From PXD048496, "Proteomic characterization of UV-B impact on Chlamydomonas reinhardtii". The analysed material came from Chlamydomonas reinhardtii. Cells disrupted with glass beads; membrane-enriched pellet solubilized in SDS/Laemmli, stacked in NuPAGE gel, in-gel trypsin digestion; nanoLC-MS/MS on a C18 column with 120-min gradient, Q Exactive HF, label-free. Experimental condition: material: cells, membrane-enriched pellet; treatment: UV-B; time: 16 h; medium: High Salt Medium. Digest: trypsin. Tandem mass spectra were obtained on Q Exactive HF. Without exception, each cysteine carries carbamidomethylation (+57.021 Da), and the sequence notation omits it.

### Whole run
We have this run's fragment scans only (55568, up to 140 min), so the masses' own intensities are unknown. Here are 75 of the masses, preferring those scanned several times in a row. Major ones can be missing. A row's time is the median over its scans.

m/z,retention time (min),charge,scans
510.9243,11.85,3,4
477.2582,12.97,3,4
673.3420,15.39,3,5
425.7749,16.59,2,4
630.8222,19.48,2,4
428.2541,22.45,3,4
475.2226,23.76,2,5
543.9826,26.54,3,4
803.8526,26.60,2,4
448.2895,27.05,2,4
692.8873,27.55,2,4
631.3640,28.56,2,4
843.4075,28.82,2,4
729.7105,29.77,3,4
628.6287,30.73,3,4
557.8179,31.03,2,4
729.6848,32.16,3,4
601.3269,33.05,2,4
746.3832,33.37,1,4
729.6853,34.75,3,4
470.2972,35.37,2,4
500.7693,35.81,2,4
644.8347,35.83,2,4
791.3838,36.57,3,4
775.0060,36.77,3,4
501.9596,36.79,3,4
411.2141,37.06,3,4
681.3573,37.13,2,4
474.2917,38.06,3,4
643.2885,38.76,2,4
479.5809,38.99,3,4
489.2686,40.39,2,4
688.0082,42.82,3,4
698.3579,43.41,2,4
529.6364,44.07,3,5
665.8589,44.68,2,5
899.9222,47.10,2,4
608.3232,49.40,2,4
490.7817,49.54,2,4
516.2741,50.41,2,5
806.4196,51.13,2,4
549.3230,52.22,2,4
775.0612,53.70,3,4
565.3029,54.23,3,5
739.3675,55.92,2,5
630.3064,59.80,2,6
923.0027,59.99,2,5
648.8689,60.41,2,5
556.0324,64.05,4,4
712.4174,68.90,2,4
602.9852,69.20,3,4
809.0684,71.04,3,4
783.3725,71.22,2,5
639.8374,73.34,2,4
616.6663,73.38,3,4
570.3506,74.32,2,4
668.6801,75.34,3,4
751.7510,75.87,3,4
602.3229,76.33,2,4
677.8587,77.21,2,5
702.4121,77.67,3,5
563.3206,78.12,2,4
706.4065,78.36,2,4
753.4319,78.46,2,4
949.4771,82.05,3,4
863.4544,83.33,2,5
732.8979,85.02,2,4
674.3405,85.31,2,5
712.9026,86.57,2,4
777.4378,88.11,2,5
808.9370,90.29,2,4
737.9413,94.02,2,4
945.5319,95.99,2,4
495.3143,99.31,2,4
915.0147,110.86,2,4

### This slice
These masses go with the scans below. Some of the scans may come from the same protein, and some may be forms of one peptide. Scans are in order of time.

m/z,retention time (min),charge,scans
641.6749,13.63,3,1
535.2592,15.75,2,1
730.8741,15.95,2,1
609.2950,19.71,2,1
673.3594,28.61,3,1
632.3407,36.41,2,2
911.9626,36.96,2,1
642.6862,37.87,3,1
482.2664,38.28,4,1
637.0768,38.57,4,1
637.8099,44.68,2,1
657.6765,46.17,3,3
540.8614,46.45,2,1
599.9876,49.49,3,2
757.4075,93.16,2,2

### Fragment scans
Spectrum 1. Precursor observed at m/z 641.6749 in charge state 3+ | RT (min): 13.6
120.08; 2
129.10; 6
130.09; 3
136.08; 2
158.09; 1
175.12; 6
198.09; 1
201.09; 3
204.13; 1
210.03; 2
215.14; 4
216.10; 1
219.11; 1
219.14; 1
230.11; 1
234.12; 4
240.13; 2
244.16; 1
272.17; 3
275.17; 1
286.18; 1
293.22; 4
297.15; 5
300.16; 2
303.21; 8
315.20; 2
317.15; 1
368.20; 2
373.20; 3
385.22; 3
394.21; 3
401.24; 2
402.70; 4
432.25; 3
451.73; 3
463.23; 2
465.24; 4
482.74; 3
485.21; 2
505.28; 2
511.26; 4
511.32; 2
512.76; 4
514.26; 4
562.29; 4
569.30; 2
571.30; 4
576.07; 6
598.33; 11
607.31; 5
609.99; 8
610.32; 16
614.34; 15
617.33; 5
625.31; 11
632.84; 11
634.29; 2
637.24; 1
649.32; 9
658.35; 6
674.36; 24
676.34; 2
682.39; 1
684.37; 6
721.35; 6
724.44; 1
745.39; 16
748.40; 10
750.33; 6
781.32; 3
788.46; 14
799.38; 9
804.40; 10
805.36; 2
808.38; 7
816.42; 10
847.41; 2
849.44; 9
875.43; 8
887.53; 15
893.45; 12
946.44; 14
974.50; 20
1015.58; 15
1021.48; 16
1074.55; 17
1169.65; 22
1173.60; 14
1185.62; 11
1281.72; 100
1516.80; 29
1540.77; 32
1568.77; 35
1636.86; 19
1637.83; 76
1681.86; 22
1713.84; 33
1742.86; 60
Interpreted peaks:
158.09 → y1-NH3
175.12 → y1
215.14 → b2
230.11 → int AGT
286.18 → b3
297.15 → int PAGA
303.21 → y2
373.20 → y8^2+
465.24 → int PPAGAA
514.26 → y12-H2O^2+
617.33 → y6
658.35 → y16^2+
674.36 → y7
745.39 → y8
816.42 → y9
974.50 → y11
1173.60 → y14
1540.77 → y19
1637.83 → y20
Candidate: TLAPPAGAAAGAGTAAGAAGDKR (confidence 0.99)
Protein: MBD domain-containing protein (CHLRE_03g206817v5, A0A2K3DZU4)

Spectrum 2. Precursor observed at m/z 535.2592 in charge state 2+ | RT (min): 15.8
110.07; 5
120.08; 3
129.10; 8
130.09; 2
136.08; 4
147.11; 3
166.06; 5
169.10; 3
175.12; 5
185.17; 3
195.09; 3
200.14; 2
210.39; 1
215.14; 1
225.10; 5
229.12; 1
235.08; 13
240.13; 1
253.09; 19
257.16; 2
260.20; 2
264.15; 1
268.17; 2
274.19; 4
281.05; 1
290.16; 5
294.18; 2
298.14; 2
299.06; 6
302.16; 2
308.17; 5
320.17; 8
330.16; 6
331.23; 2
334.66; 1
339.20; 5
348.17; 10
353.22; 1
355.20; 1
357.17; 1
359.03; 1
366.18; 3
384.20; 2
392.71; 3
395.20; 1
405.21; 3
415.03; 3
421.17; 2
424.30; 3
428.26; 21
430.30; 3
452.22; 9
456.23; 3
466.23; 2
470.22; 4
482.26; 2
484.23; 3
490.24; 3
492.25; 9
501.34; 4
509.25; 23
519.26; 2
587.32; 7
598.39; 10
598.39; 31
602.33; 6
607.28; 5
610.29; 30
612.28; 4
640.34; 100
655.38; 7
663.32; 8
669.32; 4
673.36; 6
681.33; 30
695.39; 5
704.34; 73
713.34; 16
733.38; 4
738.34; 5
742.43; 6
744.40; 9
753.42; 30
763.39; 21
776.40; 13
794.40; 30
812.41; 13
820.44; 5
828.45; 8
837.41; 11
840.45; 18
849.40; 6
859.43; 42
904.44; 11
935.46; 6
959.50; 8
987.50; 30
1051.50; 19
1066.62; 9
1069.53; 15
Interpreted peaks:
110.07 → imm. H
166.06 → b1
175.12 → y1
225.10 → a2
235.08 → b2-H2O
253.09 → b2
348.17 → b3-H2O
366.18 → b3
428.26 → y4-CH4SO
492.25 → y4
607.28 → y5
640.34 → y6-CH4SO
704.34 → y6
753.42 → y7-CH4SO
840.45 → y8-CH4SO
Candidate: (+27.99)-HSLPDGIM(+15.99)R (confidence 0.85)
Protein: Adenosylhomocysteinase (CHLRE_03g204250v5, A8IXE0)

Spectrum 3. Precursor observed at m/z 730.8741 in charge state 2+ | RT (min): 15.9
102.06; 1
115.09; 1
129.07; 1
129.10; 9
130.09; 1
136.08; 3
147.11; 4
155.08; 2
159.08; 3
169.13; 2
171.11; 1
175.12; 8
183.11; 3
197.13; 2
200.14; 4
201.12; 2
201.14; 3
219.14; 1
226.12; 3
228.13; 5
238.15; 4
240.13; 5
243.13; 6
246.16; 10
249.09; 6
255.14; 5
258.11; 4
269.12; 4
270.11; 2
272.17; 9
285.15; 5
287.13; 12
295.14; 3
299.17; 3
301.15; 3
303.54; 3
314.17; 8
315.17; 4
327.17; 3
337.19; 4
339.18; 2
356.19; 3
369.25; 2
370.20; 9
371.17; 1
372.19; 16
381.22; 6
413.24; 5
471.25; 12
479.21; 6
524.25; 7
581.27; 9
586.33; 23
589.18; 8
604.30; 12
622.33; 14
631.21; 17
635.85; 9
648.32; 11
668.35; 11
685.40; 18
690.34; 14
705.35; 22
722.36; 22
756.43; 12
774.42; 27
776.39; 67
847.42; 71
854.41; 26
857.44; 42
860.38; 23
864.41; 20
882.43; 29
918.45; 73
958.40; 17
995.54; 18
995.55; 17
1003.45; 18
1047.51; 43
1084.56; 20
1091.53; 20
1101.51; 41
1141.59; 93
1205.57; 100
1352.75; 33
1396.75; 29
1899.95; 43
Interpreted peaks:
102.06 → imm. E
115.09 → a2
175.12 → y1
238.15 → b3-H2O
246.16 → y2
258.11 → int ADA
315.17 → int AAAT
524.25 → y11^2+
604.30 → y6
705.35 → y7
722.36 → parent-NH3^2+
776.39 → y8
847.42 → y9
857.44 → b10
918.45 → y10
1047.51 → y11
1205.57 → y13
Candidate: AALGTEAAATATADAR (confidence 0.99)
Protein: Uncharacterized protein (CHLRE_13g586750v5, A0A2K3D0S5)

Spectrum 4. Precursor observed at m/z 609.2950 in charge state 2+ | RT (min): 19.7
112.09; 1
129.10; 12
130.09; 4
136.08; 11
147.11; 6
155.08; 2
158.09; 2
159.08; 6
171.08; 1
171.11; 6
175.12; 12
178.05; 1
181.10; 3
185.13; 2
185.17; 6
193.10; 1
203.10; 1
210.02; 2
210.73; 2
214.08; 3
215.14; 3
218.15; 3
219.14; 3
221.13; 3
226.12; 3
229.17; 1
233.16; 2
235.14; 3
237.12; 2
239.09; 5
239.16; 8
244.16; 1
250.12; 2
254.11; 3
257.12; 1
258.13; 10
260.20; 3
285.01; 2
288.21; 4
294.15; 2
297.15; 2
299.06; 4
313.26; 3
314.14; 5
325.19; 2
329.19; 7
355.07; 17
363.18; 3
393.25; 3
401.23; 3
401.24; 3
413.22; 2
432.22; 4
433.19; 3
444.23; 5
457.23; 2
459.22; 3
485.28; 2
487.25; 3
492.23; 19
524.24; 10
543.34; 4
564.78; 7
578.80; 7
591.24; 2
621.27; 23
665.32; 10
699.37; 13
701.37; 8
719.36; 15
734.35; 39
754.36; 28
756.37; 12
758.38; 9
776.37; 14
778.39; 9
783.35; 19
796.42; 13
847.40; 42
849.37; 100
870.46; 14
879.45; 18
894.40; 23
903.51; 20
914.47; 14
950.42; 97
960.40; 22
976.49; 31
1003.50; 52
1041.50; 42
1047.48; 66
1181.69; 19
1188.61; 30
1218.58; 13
Interpreted peaks:
112.09 → imm. R-NH3
158.09 → y1-NH3
171.11 → b2
175.12 → y1
314.14 → int PTD
363.18 → y3
492.23 → y4
524.24 → y9^2+
621.27 → y5
734.35 → y6
849.37 → y7
950.42 → y8
1047.48 → y9
Candidate: VAPTDIEEGMR (confidence 0.99)
Protein: AAA+ ATPase domain-containing protein (CHLRE_14g625400v5, A8IV67)

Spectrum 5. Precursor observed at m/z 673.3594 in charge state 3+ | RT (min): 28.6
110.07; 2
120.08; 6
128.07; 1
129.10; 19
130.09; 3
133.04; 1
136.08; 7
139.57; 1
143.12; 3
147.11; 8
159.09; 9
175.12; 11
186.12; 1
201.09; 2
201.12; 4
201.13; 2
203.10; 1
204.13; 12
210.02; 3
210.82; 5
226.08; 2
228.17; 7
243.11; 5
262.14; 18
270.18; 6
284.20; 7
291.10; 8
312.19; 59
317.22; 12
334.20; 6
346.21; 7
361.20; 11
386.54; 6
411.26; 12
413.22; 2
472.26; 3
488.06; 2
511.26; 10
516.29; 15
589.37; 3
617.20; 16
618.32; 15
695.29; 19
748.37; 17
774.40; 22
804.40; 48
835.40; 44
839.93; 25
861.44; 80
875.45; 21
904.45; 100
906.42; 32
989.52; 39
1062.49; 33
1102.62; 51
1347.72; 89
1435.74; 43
Interpreted peaks:
129.10 → a2
130.09 → y1-NH3
147.11 → y1
186.12 → y2-H2O
204.13 → y2
270.18 → b3
317.22 → y3
804.40 → y7
861.44 → y8
989.52 → y9
1102.62 → y10
1435.74 → y13
Candidate: VGLANQTTMLKGETEQIGK (confidence 0.99)
Protein: 4-hydroxy-3-methylbut-2-enyl diphosphate reductase (CHLRE_08g372950v5, A8JEV9)

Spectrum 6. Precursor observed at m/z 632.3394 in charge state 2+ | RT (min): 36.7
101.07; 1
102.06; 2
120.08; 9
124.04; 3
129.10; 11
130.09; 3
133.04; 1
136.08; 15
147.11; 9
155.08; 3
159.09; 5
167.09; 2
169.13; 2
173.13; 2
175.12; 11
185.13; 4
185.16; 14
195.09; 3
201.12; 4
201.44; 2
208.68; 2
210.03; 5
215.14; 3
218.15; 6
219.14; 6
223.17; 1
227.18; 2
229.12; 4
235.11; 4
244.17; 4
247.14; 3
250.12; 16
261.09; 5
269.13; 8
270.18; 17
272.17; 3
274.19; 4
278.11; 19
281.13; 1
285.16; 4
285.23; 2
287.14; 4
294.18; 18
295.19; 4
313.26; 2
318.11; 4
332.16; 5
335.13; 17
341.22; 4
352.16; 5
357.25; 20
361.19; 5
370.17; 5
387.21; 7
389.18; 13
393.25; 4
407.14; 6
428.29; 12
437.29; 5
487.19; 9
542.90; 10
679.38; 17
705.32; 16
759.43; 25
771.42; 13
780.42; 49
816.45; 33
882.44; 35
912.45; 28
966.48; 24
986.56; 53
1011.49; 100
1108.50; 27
Interpreted peaks:
129.10 → y1-H2O
130.09 → y1-NH3
136.08 → imm. Y
147.11 → y1
250.12 → a2
261.09 → b2-NH3
278.11 → b2
318.11 → b3-NH3
332.16 → int PYA
335.13 → b3
357.25 → y3
389.18 → int GPYA
428.29 → y4
759.43 → y7
816.45 → y8
986.56 → y10
Candidate: NYGLGPYAAPIK (confidence 0.99)
Protein: AAA+ ATPase domain-containing protein (CHLRE_14g625400v5, A8IV67)

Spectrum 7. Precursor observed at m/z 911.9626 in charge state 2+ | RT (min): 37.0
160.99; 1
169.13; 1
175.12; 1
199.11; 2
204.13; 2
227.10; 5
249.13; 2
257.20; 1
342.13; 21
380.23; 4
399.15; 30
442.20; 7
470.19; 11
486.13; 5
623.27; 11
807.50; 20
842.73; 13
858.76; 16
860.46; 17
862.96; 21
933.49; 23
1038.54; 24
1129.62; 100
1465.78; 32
Interpreted peaks:
204.13 → y2
342.13 → int PED
399.15 → int PEDG
470.19 → int PEDGA
623.27 → b6
933.49 → y10
1129.62 → y12
Candidate: (-17.03)-QLPEDGAPVANTTATAVGK (confidence 0.60)
Protein: Major facilitator superfamily (MFS) profile domain-containing protein (CHLRE_16g675300v5, A0A2K3CVG1), if the peptide is right

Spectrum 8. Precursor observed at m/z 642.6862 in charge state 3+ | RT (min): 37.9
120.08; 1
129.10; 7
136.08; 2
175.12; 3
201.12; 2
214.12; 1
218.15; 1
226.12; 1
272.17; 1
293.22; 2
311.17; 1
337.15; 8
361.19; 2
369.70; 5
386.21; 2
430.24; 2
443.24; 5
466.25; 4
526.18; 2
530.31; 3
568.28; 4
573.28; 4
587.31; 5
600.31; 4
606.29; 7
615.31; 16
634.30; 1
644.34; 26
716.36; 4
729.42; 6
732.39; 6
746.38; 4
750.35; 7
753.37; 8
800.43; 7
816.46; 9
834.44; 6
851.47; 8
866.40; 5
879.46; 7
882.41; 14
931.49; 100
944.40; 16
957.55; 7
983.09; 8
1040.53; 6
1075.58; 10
Interpreted peaks:
120.08 → imm. F
129.10 → y1-H2O
201.12 → y2-NH3
218.15 → y2
226.12 → b3-NH3
361.19 → b8-NH3^2+
369.70 → b8^2+
386.21 → int NTVA
466.25 → b10-NH3^2+
568.28 → b6
732.39 → y7
834.44 → b9-NH3
851.47 → b9
879.46 → y8
931.49 → b10-NH3
1075.58 → y10
Candidate: KGGTSHLGLPVFNTVAEAK (confidence 0.90)
Protein: Succinate--CoA ligase [ADP-forming] subunit alpha, mitochondrial (CHLRE_03g193850v5, A8IWJ8)

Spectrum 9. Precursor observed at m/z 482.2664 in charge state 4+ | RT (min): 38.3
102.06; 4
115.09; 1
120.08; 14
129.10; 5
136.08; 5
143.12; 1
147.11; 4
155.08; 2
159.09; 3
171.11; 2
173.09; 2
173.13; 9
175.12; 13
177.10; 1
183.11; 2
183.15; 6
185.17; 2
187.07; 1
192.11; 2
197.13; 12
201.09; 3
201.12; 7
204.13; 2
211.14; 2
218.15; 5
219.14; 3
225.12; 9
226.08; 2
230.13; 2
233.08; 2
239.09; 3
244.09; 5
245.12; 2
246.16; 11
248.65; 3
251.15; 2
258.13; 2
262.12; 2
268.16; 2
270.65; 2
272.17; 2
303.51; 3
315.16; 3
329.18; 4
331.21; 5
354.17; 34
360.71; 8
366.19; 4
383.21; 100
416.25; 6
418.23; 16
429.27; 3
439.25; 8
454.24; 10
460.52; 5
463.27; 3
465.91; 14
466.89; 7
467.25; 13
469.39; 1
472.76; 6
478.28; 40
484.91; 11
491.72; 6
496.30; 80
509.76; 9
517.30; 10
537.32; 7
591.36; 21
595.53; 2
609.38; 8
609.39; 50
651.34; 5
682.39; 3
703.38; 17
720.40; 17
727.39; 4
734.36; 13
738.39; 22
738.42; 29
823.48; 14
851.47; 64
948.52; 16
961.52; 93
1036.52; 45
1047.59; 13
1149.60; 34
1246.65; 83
Interpreted peaks:
102.06 → imm. E
120.08 → imm. F
129.10 → y1-H2O
147.11 → y1
201.12 → y2-NH3
218.15 → y2
329.18 → y3-H2O
418.23 → y4
517.30 → y5
738.39 → b8
823.48 → a9
851.47 → b9
948.52 → b10
1047.59 → b11
Candidate: KGGTSHLGLPVFNTVAEAK (confidence 0.90)
Protein: Succinate--CoA ligase [ADP-forming] subunit alpha, mitochondrial (CHLRE_03g193850v5, A8IWJ8)

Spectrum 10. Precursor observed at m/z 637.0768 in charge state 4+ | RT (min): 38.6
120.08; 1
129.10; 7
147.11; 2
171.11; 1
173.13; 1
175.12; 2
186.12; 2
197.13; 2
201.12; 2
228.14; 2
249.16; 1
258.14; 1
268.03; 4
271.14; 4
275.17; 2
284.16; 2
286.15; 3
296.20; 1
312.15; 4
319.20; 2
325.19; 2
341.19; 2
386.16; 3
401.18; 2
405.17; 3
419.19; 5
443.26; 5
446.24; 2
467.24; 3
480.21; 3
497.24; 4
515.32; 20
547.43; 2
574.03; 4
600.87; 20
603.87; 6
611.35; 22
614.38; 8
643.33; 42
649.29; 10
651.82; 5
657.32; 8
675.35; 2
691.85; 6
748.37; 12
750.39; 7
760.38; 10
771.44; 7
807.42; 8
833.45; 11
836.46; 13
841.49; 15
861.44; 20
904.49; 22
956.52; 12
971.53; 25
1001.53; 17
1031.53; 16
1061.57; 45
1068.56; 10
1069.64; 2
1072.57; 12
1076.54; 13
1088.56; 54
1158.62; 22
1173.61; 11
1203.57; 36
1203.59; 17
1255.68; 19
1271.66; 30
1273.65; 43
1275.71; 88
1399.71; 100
Interpreted peaks:
173.13 → a2
175.12 → y1
201.12 → b2
296.20 → int VPV
312.15 → int PVD
467.24 → y12^3+
497.24 → b5-H2O
643.33 → y5
651.82 → y11^2+
657.32 → b7
691.85 → y12-NH3^2+
771.44 → y6
1031.53 → y8
1088.56 → y9
1203.59 → y10
1399.71 → y12
Candidate: LSADQAAYINVPVDGPYKPAHYR (confidence 0.90)
Protein: Adenosylhomocysteinase (CHLRE_03g204250v5, A8IXE0)

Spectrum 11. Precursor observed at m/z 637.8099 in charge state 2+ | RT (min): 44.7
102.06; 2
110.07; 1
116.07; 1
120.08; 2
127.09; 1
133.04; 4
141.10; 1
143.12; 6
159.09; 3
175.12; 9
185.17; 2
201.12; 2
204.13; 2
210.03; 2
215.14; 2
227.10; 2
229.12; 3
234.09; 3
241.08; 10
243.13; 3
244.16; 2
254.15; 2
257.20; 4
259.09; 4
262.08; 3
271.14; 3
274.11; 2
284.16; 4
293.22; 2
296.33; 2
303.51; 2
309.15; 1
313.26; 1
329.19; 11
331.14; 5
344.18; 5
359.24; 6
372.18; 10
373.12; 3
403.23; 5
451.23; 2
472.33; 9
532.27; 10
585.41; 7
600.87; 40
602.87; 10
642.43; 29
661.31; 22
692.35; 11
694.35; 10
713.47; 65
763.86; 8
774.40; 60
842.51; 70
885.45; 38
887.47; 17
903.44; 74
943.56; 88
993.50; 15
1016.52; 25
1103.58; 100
Interpreted peaks:
102.06 → a1
175.12 → y1
241.08 → b2-H2O
259.09 → b2
344.18 → a3
372.18 → b3
403.23 → y3
532.27 → y4
661.31 → y5
774.40 → y6
903.44 → y7
1016.52 → y8
Candidate: (+42.01)-SELELEEVER (confidence 0.99)
Protein: ER membrane protein complex subunit 2 (CHLRE_13g579950v5, A0A2K3D0B1)
Another precursor seems to contribute: AVCTEAGLLALR [z=2] - b3 331.14, y3 359.24, y4 472.33, y5 585.41, y6 642.43, y7 713.47, y8 842.51, y9 943.56, y10 1103.58

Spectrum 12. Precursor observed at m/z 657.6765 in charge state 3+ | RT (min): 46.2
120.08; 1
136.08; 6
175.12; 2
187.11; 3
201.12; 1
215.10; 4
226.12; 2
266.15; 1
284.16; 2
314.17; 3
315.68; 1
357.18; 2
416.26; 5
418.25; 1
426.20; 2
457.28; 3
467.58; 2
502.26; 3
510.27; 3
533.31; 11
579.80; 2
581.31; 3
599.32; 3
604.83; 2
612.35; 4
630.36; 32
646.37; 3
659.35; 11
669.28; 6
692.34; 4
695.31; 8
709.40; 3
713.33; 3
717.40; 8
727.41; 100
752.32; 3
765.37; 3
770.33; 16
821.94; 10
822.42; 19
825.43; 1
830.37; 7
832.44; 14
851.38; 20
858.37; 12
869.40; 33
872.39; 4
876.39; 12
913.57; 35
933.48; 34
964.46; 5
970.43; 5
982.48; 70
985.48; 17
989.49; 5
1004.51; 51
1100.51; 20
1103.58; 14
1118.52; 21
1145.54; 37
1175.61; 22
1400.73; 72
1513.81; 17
Interpreted peaks:
120.08 → imm. F
136.08 → imm. Y
201.12 → y2-NH3
226.12 → b3-H2O
315.68 → y6^2+
426.20 → b9-H2O^2+
510.27 → int PPPFA
533.31 → y5
581.31 → int PPPFAA
630.36 → y6
669.28 → b7
727.41 → y7
752.32 → b8-H2O
770.33 → b8
851.38 → b9-H2O
869.40 → b9
964.46 → b10-H2O
982.48 → b10
1145.54 → b11
Candidate: AATGCHATVIYVPPPFAAK (confidence 0.90)
Protein: Succinate--CoA ligase [ADP-forming] subunit alpha, mitochondrial (CHLRE_03g193850v5, A8IWJ8)

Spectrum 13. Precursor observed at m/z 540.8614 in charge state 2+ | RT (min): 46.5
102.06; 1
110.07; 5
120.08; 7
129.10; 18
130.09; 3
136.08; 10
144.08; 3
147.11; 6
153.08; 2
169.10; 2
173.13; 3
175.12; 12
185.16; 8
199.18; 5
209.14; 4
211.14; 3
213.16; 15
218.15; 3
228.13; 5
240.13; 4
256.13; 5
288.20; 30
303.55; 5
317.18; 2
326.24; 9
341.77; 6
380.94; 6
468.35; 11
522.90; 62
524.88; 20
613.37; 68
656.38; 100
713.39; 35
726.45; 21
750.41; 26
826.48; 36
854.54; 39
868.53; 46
Interpreted peaks:
175.12 → y1
199.18 → a2
288.20 → y2
613.37 → y5
726.45 → y6
854.54 → y7
Candidate: IIKIPIDIR (confidence 0.99)
Protein: Succinate--CoA ligase [ADP-forming] subunit beta, mitochondrial (CHLRE_17g703700v5, A8IQ05)

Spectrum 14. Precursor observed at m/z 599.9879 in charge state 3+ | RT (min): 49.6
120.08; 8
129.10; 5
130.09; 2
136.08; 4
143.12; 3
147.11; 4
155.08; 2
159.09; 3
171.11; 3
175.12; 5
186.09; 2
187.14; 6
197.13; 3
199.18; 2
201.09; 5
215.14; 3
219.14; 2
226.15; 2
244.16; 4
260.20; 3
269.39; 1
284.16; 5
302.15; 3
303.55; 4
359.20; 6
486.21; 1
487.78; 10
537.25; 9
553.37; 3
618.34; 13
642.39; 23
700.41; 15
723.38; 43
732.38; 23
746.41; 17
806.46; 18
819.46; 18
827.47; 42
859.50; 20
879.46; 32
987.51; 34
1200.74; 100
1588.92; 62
Against scan 8, the neutral mass is about 128.09 Da lighter. The peaks in common include that scan's y7 and y8. Shifted by that mass: that scan's b9 to 723.38 (b8 here).
Interpreted peaks:
120.08 → imm. F
129.10 → y1-H2O
130.09 → y1-NH3
147.11 → y1
618.34 → y6
723.38 → b8
732.38 → y7
879.46 → y8
Candidate: GGTSHLGLPVFNTVAEAK (confidence 0.90)
Protein: Succinate--CoA ligase [ADP-forming] subunit alpha, mitochondrial (CHLRE_03g193850v5, A8IWJ8)

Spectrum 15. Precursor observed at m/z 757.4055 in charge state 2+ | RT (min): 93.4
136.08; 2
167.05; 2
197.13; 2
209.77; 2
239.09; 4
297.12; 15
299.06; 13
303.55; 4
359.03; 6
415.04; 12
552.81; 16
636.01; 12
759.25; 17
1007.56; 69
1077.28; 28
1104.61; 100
Interpreted peaks:
297.12 → b3
552.81 → y8^2+
1007.56 → y7
1104.61 → y8
Candidate: (-17.03)-QGQIPPLHWLWR (confidence 0.90)
Protein: Pyruvate dehydrogenase E1 component subunit alpha (CHLRE_07g337650v5, A0A2K3DKC3)

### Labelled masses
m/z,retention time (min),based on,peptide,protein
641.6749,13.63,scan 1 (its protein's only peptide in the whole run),TLAPPAGAAAGAGTAAGAAGDKR,MBD domain-containing protein (A0A2K3DZU4) (rests on one peptide)
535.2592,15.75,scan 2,(+27.99)-HSLPDGIM(+15.99)R,Adenosylhomocysteinase (A8IXE0)
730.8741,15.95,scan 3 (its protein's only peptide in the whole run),AALGTEAAATATADAR,Uncharacterized protein (A0A2K3D0S5) (rests on one peptide)
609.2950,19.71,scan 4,VAPTDIEEGMR,AAA+ ATPase domain-containing protein (A8IV67)
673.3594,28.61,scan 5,VGLANQTTMLKGETEQIGK,4-hydroxy-3-methylbut-2-enyl diphosphate reductase (A8JEV9)
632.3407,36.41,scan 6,NYGLGPYAAPIK,AAA+ ATPase domain-containing protein (A8IV67)
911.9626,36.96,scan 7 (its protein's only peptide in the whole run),(-17.03)-QLPEDGAPVANTTATAVGK (uncertain),"Major facilitator superfamily (MFS) profile domain-containing protein (A0A2K3CVG1), if the peptide is right (rests on one peptide)"
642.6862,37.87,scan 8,KGGTSHLGLPVFNTVAEAK,"Succinate--CoA ligase [ADP-forming] subunit alpha, mitochondrial (A8IWJ8)"
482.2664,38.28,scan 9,KGGTSHLGLPVFNTVAEAK,"Succinate--CoA ligase [ADP-forming] subunit alpha, mitochondrial (A8IWJ8)"
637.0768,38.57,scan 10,LSADQAAYINVPVDGPYKPAHYR,Adenosylhomocysteinase (A8IXE0)
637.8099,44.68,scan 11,(+42.01)-SELELEEVER,ER membrane protein complex subunit 2 (A0A2K3D0B1)
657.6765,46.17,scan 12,AATGCHATVIYVPPPFAAK,"Succinate--CoA ligase [ADP-forming] subunit alpha, mitochondrial (A8IWJ8)"
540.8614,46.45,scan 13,IIKIPIDIR,"Succinate--CoA ligase [ADP-forming] subunit beta, mitochondrial (A8IQ05)"
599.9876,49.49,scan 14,GGTSHLGLPVFNTVAEAK,"Succinate--CoA ligase [ADP-forming] subunit alpha, mitochondrial (A8IWJ8)"
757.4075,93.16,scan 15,(-17.03)-QGQIPPLHWLWR,Pyruvate dehydrogenase E1 component subunit alpha (A0A2K3DKC3)

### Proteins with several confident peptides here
- Scans 2 and 10: 2 peptides of Adenosylhomocysteinase (CHLRE_03g204250v5, A8IXE0). These scans cover residues 245-253 and 460-482 of its 483 residues.
- Scans 4 and 6: 2 peptides of AAA+ ATPase domain-containing protein (CHLRE_14g625400v5, A8IV67). These scans cover residues 29-40 and 123-133 of its 427 residues.
- Scans 8, 9, 12 and 14: 3 peptides of Succinate--CoA ligase [ADP-forming] subunit alpha, mitochondrial (CHLRE_03g193850v5, A8IWJ8). These scans cover residues 76-113 of its 329 residues.